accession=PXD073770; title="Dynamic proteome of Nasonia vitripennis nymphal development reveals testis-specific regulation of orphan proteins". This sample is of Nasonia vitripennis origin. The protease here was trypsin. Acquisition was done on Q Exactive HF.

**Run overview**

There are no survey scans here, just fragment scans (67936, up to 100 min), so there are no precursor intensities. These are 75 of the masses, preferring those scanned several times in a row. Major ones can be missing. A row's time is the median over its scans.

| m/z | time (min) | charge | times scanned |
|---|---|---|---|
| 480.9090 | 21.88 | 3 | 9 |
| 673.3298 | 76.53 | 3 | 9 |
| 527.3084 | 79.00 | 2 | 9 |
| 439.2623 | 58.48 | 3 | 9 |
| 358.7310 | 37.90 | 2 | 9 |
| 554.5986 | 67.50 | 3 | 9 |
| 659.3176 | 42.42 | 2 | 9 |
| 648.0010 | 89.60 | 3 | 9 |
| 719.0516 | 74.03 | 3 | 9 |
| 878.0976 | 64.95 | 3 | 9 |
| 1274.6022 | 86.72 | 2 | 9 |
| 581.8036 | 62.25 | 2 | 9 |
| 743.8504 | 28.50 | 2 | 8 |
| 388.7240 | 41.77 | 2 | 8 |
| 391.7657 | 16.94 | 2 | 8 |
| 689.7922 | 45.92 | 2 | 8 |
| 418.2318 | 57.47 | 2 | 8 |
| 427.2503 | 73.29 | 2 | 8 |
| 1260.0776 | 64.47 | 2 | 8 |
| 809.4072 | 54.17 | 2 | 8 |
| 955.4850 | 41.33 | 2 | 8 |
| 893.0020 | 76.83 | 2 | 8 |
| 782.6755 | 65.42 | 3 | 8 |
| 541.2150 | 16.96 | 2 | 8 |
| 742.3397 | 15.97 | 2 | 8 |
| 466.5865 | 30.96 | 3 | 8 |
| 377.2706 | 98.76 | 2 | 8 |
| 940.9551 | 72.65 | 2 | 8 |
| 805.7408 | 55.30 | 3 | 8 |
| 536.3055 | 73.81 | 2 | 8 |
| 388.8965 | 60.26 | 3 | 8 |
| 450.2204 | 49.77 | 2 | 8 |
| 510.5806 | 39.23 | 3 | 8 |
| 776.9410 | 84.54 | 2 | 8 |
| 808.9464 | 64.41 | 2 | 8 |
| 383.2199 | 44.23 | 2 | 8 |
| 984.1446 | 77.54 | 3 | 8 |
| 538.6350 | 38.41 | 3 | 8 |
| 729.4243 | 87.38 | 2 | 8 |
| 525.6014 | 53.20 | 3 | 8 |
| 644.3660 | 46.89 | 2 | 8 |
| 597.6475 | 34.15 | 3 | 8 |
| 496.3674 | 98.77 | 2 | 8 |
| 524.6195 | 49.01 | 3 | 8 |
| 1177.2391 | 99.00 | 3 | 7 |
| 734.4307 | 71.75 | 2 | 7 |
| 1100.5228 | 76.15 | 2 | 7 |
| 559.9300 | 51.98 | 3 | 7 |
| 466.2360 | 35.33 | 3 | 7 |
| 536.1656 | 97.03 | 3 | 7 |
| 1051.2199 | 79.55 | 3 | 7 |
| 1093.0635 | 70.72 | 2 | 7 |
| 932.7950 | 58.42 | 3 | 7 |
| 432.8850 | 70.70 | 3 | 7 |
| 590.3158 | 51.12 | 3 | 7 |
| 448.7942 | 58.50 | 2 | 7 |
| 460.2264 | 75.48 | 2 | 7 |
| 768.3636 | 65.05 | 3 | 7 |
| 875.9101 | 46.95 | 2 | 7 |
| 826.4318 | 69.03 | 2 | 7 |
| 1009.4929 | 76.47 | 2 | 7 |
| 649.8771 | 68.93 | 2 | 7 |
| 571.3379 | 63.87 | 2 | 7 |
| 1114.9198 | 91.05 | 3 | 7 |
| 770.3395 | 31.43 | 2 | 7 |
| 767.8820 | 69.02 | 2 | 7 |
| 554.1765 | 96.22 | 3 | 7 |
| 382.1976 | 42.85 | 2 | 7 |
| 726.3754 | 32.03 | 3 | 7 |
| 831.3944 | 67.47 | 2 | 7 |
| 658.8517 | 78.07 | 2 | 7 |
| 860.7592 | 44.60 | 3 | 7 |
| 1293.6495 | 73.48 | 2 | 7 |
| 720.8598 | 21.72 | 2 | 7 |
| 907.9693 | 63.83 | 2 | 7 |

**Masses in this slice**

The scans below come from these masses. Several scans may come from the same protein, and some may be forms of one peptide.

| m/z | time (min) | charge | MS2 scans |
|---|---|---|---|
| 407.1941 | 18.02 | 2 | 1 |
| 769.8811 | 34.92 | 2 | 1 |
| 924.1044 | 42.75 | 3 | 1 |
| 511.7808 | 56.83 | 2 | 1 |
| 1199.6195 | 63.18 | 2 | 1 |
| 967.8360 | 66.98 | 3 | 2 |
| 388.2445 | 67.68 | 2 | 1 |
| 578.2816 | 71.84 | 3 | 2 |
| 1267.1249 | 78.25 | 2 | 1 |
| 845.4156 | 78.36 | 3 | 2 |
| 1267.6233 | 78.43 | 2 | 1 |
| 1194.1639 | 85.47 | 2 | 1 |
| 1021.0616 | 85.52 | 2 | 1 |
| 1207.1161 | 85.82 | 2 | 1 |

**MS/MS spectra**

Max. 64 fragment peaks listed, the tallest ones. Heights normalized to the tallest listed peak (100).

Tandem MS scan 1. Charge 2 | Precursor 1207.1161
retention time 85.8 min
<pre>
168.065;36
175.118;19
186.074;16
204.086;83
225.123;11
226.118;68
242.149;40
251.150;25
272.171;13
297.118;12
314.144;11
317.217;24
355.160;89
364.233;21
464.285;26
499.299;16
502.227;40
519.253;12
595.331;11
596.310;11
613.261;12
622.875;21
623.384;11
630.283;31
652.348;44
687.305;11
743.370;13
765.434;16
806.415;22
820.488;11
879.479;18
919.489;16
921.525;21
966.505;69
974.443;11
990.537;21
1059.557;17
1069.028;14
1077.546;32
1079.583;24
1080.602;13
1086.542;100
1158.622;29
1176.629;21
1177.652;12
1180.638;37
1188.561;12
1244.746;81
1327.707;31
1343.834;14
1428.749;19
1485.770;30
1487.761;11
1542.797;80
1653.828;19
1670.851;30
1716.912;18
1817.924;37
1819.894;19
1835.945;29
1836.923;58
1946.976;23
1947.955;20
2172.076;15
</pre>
Proposed sequence: LQPQEFQGGTFTISNLGMFGIK
Conf.: firm
Assignments: 317.22 (y3); 464.29 (y4); 595.33 (y5); 652.35 (y6); 765.43 (y7); 879.48 (y8); 966.51 (y9); 1079.58 (y10); 1180.64 (y11); 1327.71 (y12); 1428.75 (y13); 1485.77 (y14); 1542.80 (y15); 1670.85 (y16); 1817.92 (y17); 1946.98 (y18); 2172.08 (y20); 242.15 (b2); 596.31 (b5); 743.37 (b6); 1653.83 (y16-NH3); 1077.55 (y20-H2O++); 225.12 (b2-NH3); 226.12 (internal QP); 355.16 (internal PQE); 502.23 (internal PQEF); 630.28 (internal PQEFQ); 687.31 (internal PQEFQG)

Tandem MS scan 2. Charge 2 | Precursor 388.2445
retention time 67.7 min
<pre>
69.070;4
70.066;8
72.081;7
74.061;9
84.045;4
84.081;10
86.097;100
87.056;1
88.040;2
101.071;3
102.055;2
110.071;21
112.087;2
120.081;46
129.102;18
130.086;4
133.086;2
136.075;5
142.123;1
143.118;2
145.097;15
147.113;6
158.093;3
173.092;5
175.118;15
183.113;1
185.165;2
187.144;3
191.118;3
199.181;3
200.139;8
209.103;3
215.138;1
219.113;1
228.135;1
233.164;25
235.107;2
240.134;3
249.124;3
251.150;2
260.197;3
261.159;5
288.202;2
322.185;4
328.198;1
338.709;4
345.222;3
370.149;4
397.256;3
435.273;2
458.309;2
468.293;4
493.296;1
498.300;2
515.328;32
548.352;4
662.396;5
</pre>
Proposed sequence: LFGIGLR
Conf.: firm
Assignments: 175.12 (y1); 288.20 (y2); 345.22 (y3); 458.31 (y4); 515.33 (y5); 662.40 (y6); 261.16 (b2); 158.09 (y1-NH3); 328.20 (y3-NH3); 498.30 (y5-NH3); 233.16 (a2); 228.14 (internal GIG); 86.10 (L/I immonium); 112.09 (R-NH3 immonium); 120.08 (F immonium)

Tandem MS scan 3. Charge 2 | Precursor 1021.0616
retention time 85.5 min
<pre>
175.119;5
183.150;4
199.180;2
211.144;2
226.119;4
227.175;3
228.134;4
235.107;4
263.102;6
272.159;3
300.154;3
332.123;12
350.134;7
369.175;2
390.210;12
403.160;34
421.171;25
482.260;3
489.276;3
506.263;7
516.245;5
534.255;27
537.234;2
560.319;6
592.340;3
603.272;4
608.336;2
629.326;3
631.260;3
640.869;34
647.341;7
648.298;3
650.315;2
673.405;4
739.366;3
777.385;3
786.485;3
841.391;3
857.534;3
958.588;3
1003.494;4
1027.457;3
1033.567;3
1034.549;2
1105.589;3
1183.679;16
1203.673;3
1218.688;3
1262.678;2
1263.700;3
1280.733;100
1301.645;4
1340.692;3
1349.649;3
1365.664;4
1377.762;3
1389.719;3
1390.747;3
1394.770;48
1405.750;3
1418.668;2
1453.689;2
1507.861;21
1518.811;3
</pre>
Proposed sequence: DFSAIINPPQTAILAVGTGR
Conf.: firm
Assignments: 175.12 (y1); 390.21 (y4); 489.28 (y5); 560.32 (y6); 673.41 (y7); 786.49 (y8); 1183.68 (y12); 592.34 (y12++); 1280.73 (y13); 640.87 (y13++); 1394.77 (y14); 1507.86 (y15); 263.10 (b2); 350.13 (b3); 421.17 (b4); 534.26 (b5); 647.34 (b6); 1263.70 (y13-NH3); 1377.76 (y14-NH3); 332.12 (b3-H2O); 403.16 (b4-H2O); 516.25 (b5-H2O); 629.33 (b6-H2O); 235.11 (a2); 506.26 (a5); 199.18 (internal II-CO); 226.12 (internal PQ); 227.18 (internal II); 228.13 (internal IN); 272.16 (internal SAI)

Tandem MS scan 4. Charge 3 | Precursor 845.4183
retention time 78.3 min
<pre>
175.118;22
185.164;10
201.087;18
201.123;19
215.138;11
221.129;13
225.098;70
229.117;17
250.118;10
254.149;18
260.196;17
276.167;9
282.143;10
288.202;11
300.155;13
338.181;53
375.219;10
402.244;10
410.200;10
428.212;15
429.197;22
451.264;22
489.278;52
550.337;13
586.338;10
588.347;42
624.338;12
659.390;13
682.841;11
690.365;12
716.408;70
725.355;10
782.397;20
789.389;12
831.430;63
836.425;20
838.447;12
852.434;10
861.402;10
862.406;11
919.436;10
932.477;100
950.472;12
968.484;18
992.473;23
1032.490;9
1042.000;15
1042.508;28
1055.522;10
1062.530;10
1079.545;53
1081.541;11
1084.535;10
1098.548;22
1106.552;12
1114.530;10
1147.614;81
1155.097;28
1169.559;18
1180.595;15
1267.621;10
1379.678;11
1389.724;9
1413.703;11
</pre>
Proposed sequence: GPVSSPVSAWSGGPSTFTDGAVSNIR at M+1
Conf.: firm
Assignments: 175.12 (y1); 288.20 (y2); 402.24 (y3); 489.28 (y4); 588.35 (y5); 659.39 (y6); 716.41 (y7); 831.43 (y8); 932.48 (y9); 1079.55 (y10); 1180.60 (y11); 1267.62 (y12); 682.84 (y13++); 254.15 (b3); 428.21 (b5); 624.34 (b7); 782.40 (b9); 968.48 (b10); 1055.52 (b11); 1169.56 (b13); 1062.53 (y10-NH3); 410.20 (b5-H2O); 950.47 (b10-H2O)

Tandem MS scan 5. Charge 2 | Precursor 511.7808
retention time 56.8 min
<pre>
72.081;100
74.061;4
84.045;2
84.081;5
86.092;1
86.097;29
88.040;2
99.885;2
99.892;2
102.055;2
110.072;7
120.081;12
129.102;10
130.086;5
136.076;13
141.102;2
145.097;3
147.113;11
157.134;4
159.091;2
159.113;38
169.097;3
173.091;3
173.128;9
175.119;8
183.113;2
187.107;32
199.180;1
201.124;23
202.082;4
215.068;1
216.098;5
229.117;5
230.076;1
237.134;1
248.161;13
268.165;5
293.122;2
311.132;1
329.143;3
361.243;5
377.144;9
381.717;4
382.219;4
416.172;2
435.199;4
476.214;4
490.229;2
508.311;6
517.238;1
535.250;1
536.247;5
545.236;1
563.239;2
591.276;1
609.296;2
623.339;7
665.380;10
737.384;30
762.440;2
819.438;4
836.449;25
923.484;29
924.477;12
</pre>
Proposed sequence: VSVNDFITK
Conf.: firm
Assignments: 147.11 (y1); 248.16 (y2); 361.24 (y3); 508.31 (y4); 623.34 (y5); 737.38 (y6); 836.45 (y7); 923.48 (y8); 187.11 (b2); 129.10 (y1-H2O); 130.09 (y1-NH3); 169.10 (b2-H2O); 268.17 (b3-H2O); 159.11 (a2); 202.08 (internal ND-CO); 230.08 (internal ND); 329.14 (internal VND); 377.14 (internal NDF); 476.21 (internal VNDF); 490.23 (internal NDFI); 72.08 (V immonium); 74.06 (T immonium); 84.08 (K-NH3 immonium); 86.10 (L/I immonium); 88.04 (D immonium); 120.08 (F immonium)

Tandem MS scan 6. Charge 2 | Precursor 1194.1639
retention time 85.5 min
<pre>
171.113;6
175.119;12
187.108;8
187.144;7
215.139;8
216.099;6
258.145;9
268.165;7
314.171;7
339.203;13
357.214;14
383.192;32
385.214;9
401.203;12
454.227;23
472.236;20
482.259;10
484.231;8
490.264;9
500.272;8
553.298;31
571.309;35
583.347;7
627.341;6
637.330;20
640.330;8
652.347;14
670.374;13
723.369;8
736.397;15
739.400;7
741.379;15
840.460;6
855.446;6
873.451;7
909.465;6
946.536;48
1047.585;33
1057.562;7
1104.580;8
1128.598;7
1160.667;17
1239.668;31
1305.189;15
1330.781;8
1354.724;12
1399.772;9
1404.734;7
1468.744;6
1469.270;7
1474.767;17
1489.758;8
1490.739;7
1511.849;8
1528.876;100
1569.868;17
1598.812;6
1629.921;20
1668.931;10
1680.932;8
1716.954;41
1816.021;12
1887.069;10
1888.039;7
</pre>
Proposed sequence: VDVSVAVSTPTGLITPIVFNASAK at M+1
Conf.: firm
Assignments: 490.26 (y5); 637.33 (y6); 736.40 (y7); 946.54 (y9); 1047.59 (y10); 1160.67 (y11); 1330.78 (y13); 1528.88 (y15); 1629.92 (y16); 1716.95 (y17); 1816.02 (y18); 1887.07 (y19); 314.17 (b3); 401.20 (b4); 500.27 (b5); 571.31 (b6); 670.37 (b7); 1511.85 (y15-NH3); 383.19 (b4-H2O); 482.26 (b5-H2O); 553.30 (b6-H2O); 739.40 (b8-H2O); 187.11 (a2); 171.11 (internal VA); 187.14 (internal IT-CO); 215.14 (internal IT); 258.15 (internal SVA); 357.21 (internal VSVA); 583.35 (internal PTGLIT)

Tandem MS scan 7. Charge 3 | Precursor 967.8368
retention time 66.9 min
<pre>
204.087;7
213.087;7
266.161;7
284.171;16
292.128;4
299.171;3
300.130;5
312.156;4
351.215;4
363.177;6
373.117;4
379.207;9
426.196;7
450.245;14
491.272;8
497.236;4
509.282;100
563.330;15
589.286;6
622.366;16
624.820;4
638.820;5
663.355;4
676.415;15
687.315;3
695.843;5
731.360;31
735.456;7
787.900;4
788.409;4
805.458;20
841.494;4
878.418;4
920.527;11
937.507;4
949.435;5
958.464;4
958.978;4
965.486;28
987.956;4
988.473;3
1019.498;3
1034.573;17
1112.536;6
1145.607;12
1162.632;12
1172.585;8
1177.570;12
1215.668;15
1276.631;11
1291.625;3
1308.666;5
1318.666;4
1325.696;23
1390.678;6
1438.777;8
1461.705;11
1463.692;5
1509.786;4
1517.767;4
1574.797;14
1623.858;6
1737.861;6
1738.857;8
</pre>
Proposed sequence: AVAHALLEC(cam)PDVNALYQNGQIIPQHK at M+2
Conf.: firm
Assignments: 284.17 (y2); 509.28 (y4); 622.37 (y5); 735.46 (y6); 920.53 (y8); 1034.57 (y9); 1162.63 (y10); 1325.70 (y11); 663.36 (y11++); 1438.78 (y12); 1623.86 (y14); 1112.54 (y19++); 379.21 (b4); 450.25 (b5); 563.33 (b6); 676.42 (b7); 805.46 (b8); 965.49 (b9); 1177.57 (b11); 589.29 (b11++); 1276.63 (b12); 638.82 (b12++); 1390.68 (b13); 695.84 (b13++); 1461.71 (b14); 731.36 (b14++); 1574.80 (b15); 787.90 (b15++); 1737.86 (b16); 1308.67 (b24++); 266.16 (y2-H2O); 491.27 (y4-H2O); 1145.61 (y10-NH3); 351.22 (a4); 213.09 (internal PD); 292.13 (internal YQ); 299.17 (internal NAL); 300.13 (internal QNG); 312.16 (internal PDV); 363.18 (internal PQH); 373.12 (internal C(cam)PD); 426.20 (internal PDVN); 497.24 (internal PDVNA); 788.41 (b15++ 13C); 1738.86 (b16 13C)

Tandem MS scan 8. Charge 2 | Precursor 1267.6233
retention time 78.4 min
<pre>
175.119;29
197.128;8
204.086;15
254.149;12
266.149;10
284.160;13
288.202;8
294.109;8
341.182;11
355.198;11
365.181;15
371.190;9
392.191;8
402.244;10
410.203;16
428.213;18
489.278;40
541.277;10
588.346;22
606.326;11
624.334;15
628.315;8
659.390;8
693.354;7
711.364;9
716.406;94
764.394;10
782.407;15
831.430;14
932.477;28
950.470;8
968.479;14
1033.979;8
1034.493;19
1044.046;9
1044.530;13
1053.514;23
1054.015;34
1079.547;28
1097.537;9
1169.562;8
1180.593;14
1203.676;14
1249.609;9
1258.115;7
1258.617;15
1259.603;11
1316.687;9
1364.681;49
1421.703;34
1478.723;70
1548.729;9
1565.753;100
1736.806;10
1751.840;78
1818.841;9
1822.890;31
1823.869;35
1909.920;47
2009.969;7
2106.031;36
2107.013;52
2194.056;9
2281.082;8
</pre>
Proposed sequence: GPVSSPVSAWSGGPSTFTDGAVSNIR at M+1
Conf.: firm
Assignments: 175.12 (y1); 288.20 (y2); 402.24 (y3); 489.28 (y4); 588.35 (y5); 659.39 (y6); 716.41 (y7); 831.43 (y8); 932.48 (y9); 1079.55 (y10); 1180.59 (y11); 1364.68 (y13); 1421.70 (y14); 1478.72 (y15); 1565.75 (y16); 1751.84 (y17); 1822.89 (y18); 1909.92 (y19); 2106.03 (y21); 1053.51 (y21++); 254.15 (b3); 341.18 (b4); 428.21 (b5); 624.33 (b7); 711.36 (b8); 782.41 (b9); 968.48 (b10); 1169.56 (b13); 1249.61 (y12-H2O); 1548.73 (y16-NH3); 410.20 (b5-H2O); 606.33 (b7-H2O); 693.35 (b8-H2O); 764.39 (b9-H2O); 950.47 (b10-H2O); 1258.12 (parent-H2O++); 1258.62 (parent-NH3++); 197.13 (internal PV); 266.15 (internal PVS-H2O); 284.16 (internal PVS); 355.20 (internal PVSA); 371.19 (internal PVSS); 541.28 (internal PVSAW); 1054.02 (y21++ 13C)

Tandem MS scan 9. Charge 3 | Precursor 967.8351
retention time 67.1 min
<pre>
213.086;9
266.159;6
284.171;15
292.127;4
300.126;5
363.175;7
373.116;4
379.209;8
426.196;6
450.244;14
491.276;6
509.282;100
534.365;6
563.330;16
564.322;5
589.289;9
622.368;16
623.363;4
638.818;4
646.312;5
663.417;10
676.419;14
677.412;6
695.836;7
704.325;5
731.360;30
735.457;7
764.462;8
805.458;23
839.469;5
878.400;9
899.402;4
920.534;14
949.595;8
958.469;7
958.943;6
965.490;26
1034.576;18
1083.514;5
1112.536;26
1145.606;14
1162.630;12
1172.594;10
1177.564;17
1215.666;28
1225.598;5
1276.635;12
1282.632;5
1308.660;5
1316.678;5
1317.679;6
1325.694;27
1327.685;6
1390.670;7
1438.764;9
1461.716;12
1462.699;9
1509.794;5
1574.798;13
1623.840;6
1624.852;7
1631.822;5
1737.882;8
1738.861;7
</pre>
Proposed sequence: AVAHALLEC(cam)PDVNALYQNGQIIPQHK at M+2
Conf.: firm
Assignments: 284.17 (y2); 509.28 (y4); 622.37 (y5); 735.46 (y6); 920.53 (y8); 1034.58 (y9); 1162.63 (y10); 1325.69 (y11); 1438.76 (y12); 1509.79 (y13); 1623.84 (y14); 1112.54 (y19++); 379.21 (b4); 450.24 (b5); 563.33 (b6); 676.42 (b7); 805.46 (b8); 965.49 (b9); 1177.56 (b11); 589.29 (b11++); 1276.64 (b12); 638.82 (b12++); 1390.67 (b13); 695.84 (b13++); 1461.72 (b14); 731.36 (b14++); 1574.80 (b15); 1737.88 (b16); 1308.66 (b24++); 266.16 (y2-H2O); 1145.61 (y10-NH3); 213.09 (internal PD); 292.13 (internal YQ); 363.18 (internal PQH); 373.12 (internal C(cam)PD); 426.20 (internal PDVN); 1624.85 (y14 13C)

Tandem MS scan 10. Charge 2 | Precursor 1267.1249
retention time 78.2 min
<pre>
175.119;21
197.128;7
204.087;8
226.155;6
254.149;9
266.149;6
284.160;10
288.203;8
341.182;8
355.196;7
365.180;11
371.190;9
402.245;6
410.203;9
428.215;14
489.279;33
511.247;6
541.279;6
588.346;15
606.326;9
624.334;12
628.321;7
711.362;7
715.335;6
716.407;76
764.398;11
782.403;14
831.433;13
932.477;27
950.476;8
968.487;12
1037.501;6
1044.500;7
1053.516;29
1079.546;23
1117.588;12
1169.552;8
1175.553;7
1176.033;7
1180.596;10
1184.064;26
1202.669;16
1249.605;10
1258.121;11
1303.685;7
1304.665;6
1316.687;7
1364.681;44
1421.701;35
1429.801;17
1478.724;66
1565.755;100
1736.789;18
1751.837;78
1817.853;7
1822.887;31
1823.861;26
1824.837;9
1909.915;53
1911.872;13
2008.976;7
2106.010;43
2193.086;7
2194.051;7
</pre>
Proposed sequence: GPVSSPVSAWSGGPSTFTDGAVSNIR
Conf.: firm
Assignments: 175.12 (y1); 288.20 (y2); 402.25 (y3); 489.28 (y4); 588.35 (y5); 716.41 (y7); 831.43 (y8); 932.48 (y9); 1079.55 (y10); 1180.60 (y11); 1364.68 (y13); 1421.70 (y14); 1478.72 (y15); 1565.76 (y16); 1751.84 (y17); 1822.89 (y18); 1909.92 (y19); 2008.98 (y20); 2106.01 (y21); 1053.52 (y21++); 254.15 (b3); 341.18 (b4); 428.22 (b5); 624.33 (b7); 711.36 (b8); 782.40 (b9); 968.49 (b10); 1169.55 (b13); 1817.85 (b19); 1249.61 (y12-H2O); 1044.50 (y21-H2O++); 410.20 (b5-H2O); 606.33 (b7-H2O); 764.40 (b9-H2O); 950.48 (b10-H2O); 1037.50 (b11-H2O); 226.16 (a3); 1258.12 (parent-H2O++); 197.13 (internal PV); 266.15 (internal PVS-H2O); 284.16 (internal PVS); 355.20 (internal PVSA); 371.19 (internal PVSS); 541.28 (internal PVSAW)

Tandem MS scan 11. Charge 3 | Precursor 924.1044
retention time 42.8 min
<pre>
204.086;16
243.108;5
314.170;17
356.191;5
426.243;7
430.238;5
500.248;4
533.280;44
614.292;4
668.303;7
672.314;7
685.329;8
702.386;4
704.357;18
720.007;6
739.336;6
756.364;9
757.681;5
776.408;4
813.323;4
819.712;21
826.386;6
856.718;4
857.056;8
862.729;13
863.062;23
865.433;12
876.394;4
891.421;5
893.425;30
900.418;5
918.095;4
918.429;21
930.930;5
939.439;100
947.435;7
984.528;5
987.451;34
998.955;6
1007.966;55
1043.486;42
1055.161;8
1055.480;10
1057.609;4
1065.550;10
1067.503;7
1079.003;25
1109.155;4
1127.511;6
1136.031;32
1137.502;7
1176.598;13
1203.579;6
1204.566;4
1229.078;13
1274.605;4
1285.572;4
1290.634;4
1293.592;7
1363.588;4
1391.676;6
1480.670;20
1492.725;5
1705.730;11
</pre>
Proposed sequence: ALEWNAAHPEEDNIDSGQPNRPGPR
Conf.: good
Assignments: 426.24 (y4); 1065.55 (y10); 533.28 (y10++); 704.36 (y13++); 826.39 (y15++); 939.44 (y17++); 1007.97 (y18++); 1043.49 (y19++); 1079.00 (y20++); 1136.03 (y21++); 1229.08 (y22++); 819.71 (y22+++); 1293.59 (y23++); 862.73 (y23+++); 900.42 (y24+++); 314.17 (b3); 500.25 (b4); 614.29 (b5); 685.33 (b6); 756.36 (b7); 893.43 (b8); 1363.59 (b12); 1705.73 (b15); 776.41 (y7-NH3); 930.93 (y17-NH3++); 998.96 (y18-H2O++); 1127.51 (y21-NH3++); 668.30 (b6-NH3); 739.34 (b7-NH3); 876.39 (b8-NH3); 865.43 (a8); 918.10 (parent-H2O+++); 918.43 (parent-NH3+++); 863.06 (y23+++ 13C)

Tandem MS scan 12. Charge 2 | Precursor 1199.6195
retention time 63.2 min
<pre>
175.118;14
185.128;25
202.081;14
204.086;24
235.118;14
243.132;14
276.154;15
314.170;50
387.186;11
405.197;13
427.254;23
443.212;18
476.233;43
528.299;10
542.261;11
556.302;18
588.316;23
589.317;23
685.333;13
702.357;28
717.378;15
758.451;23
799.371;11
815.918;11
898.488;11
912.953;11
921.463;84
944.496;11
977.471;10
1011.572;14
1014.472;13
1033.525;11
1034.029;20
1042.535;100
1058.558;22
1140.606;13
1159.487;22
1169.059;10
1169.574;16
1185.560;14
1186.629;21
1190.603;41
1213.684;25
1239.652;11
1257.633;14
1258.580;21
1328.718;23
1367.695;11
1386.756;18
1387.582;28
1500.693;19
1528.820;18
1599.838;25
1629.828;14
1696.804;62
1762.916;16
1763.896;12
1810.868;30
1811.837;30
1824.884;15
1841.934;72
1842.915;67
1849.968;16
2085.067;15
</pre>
Proposed sequence: SNIPHSYASIDINIDKLNEVR
Conf.: firm
Assignments: 175.12 (y1); 758.45 (y6); 1213.68 (y10); 1328.72 (y11); 1528.82 (y13); 1762.92 (y15); 1849.97 (y16); 1042.54 (y18++); 202.08 (b2); 799.37 (b7); 1185.56 (b11); 1033.53 (y18-H2O++); 1034.03 (y18-NH3++); 1190.60 (parent-H2O++); 387.19 (internal ASID)
Probably co-isolated: ALELEPDNESLKNNLQIAEEK [z=2] - 185.13 (b2); 276.15 (y2); 314.17 (b3); 405.20 (y3); 427.25 (b4); 476.23 (y4); 589.32 (y5); 717.38 (y6); 944.50 (y8); 1386.76 (y12); 1629.83 (y14)

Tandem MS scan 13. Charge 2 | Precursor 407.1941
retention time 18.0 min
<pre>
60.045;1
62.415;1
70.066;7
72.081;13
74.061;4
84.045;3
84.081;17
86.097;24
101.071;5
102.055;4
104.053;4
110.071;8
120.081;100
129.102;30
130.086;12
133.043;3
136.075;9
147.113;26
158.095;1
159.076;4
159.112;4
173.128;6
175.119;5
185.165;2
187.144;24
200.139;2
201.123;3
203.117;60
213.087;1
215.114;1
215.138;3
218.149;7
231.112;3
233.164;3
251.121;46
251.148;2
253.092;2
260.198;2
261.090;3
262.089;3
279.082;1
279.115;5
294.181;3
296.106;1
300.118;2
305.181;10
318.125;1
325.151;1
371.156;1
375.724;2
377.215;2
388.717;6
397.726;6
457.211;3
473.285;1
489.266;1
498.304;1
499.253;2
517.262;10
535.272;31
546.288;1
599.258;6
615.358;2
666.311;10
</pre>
Proposed sequence: FMETSAK
Conf.: firm
Assignments: 147.11 (y1); 218.15 (y2); 305.18 (y3); 535.27 (y5); 666.31 (y6); 279.12 (b2); 129.10 (y1-H2O); 130.09 (y1-NH3); 200.14 (y2-H2O); 201.12 (y2-NH3); 517.26 (y5-H2O); 251.12 (a2); 159.08 (internal SA); 261.09 (internal ME); 60.05 (S immonium); 74.06 (T immonium); 84.05 (E-H2O immonium); 84.08 (K-NH3 immonium); 102.06 (E immonium); 104.05 (M immonium); 120.08 (F immonium)

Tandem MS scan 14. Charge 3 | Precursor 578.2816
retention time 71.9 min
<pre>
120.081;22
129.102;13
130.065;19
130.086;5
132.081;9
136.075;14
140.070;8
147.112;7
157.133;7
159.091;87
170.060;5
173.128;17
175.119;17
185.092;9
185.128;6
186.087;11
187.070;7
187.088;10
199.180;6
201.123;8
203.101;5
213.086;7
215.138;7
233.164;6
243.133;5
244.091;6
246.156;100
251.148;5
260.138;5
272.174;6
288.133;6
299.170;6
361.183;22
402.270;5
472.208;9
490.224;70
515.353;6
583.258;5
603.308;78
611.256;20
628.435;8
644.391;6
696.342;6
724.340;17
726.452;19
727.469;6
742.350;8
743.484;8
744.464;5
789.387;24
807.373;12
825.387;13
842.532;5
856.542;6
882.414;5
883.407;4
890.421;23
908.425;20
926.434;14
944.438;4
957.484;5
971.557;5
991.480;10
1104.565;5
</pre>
Proposed sequence: ETFNHLTTWLEDAR
Conf.: firm
Assignments: 175.12 (y1); 246.16 (y2); 361.18 (y3); 490.22 (y4); 603.31 (y5); 789.39 (y6); 991.48 (y8); 1104.57 (y9); 742.35 (b6); 944.44 (b8); 213.09 (b2-H2O); 611.26 (b5-H2O); 724.34 (b6-H2O); 825.39 (b7-H2O); 926.43 (b8-H2O); 203.10 (a2); 187.07 (internal DA); 215.14 (internal LT); 243.13 (internal LE); 251.15 (internal HL); 260.14 (internal TW-CO); 288.13 (internal TW); 120.08 (F immonium); 159.09 (W immonium)

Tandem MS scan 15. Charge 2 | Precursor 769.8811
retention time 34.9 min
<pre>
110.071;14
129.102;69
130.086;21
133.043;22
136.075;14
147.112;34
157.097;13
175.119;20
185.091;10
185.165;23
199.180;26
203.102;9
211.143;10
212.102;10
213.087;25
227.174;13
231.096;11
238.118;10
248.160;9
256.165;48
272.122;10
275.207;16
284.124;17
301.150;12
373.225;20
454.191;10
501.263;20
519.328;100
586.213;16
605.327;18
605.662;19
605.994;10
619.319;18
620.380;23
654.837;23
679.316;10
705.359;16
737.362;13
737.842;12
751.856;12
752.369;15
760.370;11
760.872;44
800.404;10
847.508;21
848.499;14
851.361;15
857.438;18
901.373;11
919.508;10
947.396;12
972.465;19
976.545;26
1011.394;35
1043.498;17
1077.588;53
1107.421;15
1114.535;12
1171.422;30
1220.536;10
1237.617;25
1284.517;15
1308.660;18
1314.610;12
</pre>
Proposed sequence: ETAC(cam)TENLTPFKK
Conf.: firm
Assignments: 147.11 (y1); 275.21 (y2); 519.33 (y4); 620.38 (y5); 847.51 (y7); 976.55 (y8); 1077.59 (y9); 1237.62 (y10); 619.32 (y10++); 1308.66 (y11); 654.84 (y11++); 705.36 (y12++); 231.10 (b2); 129.10 (y1-H2O); 130.09 (y1-NH3); 213.09 (b2-H2O); 284.12 (b3-H2O); 901.37 (b8-H2O); 203.10 (a2); 760.87 (parent-H2O++); 373.23 (internal PFK); 133.04 (C(cam) immonium)
Probably co-isolated: GVVIC(cam)C(cam)GDQTAM(ox)GR [z=2] - 157.10 (b2); 175.12 (y1); 256.17 (b3); 679.32 (y6); 851.36 (y8); 1011.39 (y9); 1171.42 (y10); 1284.52 (y11)

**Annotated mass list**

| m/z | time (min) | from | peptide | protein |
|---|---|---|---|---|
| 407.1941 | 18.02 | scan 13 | FMETSAK | Ras-related protein Rab-2A (A0A7M7G7Y9) |
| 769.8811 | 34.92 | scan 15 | ETAC(cam)TENLTPFKK | GPI transamidase component PIG-T (A0A7M7LS48) |
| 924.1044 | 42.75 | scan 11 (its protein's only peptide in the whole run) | ALEWNAAHPEEDNIDSGQPNRPGPR | Uncharacterized protein (A0A7M6UNV8) (rests on one peptide) |
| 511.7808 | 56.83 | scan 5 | VSVNDFITK | Dihydrolipoamide acetyltransferase component of pyruvate dehydrogenase complex (A0A7M7IP70) |
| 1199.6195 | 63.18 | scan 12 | SNIPHSYASIDINIDKLNEVR | Dihydrolipoamide acetyltransferase component of pyruvate dehydrogenase complex (A0A7M7IP70) |
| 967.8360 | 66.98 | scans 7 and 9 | AVAHALLEC(cam)PDVNALYQNGQIIPQHK at M+2 | Dihydrolipoamide acetyltransferase component of pyruvate dehydrogenase complex (A0A7M7IP70) |
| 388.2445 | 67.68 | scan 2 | LFGIGLR | GPI transamidase component PIG-T (A0A7M7LS48) |
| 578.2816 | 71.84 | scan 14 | ETFNHLTTWLEDAR | Ras-related protein Rab-2A (A0A7M7G7Y9) |
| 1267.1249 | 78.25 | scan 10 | GPVSSPVSAWSGGPSTFTDGAVSNIR | Dihydrolipoamide acetyltransferase component of pyruvate dehydrogenase complex (A0A7M7IP70) |
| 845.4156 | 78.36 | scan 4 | GPVSSPVSAWSGGPSTFTDGAVSNIR at M+1 | Dihydrolipoamide acetyltransferase component of pyruvate dehydrogenase complex (A0A7M7IP70) |
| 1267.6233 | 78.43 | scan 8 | GPVSSPVSAWSGGPSTFTDGAVSNIR at M+1 | Dihydrolipoamide acetyltransferase component of pyruvate dehydrogenase complex (A0A7M7IP70) |
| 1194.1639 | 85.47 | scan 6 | VDVSVAVSTPTGLITPIVFNASAK at M+1 | Dihydrolipoamide acetyltransferase component of pyruvate dehydrogenase complex (A0A7M7IP70) |
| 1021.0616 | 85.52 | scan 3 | DFSAIINPPQTAILAVGTGR | Dihydrolipoamide acetyltransferase component of pyruvate dehydrogenase complex (A0A7M7IP70) |
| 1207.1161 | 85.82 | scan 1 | LQPQEFQGGTFTISNLGMFGIK | Dihydrolipoamide acetyltransferase component of pyruvate dehydrogenase complex (A0A7M7IP70) |

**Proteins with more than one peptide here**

- Scans 1, 3, 4, 5, 6, 7, 8, 9, 10 and 12: 7 peptides of Dihydrolipoamide acetyltransferase component of pyruvate dehydrogenase complex (A0A7M7IP70). These scans cover residues 357-382, 394-414, 424-482 and 503-544 of its 603 residues.
- Scans 2 and 15: 2 peptides of GPI transamidase component PIG-T (100124215, A0A7M7LS48). These scans cover residues 177-189 and 259-265 of its 569 residues.
- Scans 13 and 14: 2 peptides of Ras-related protein Rab-2A (100119318, A0A7M7G7Y9). These scans cover residues 92-105 and 145-151 of its 214 residues.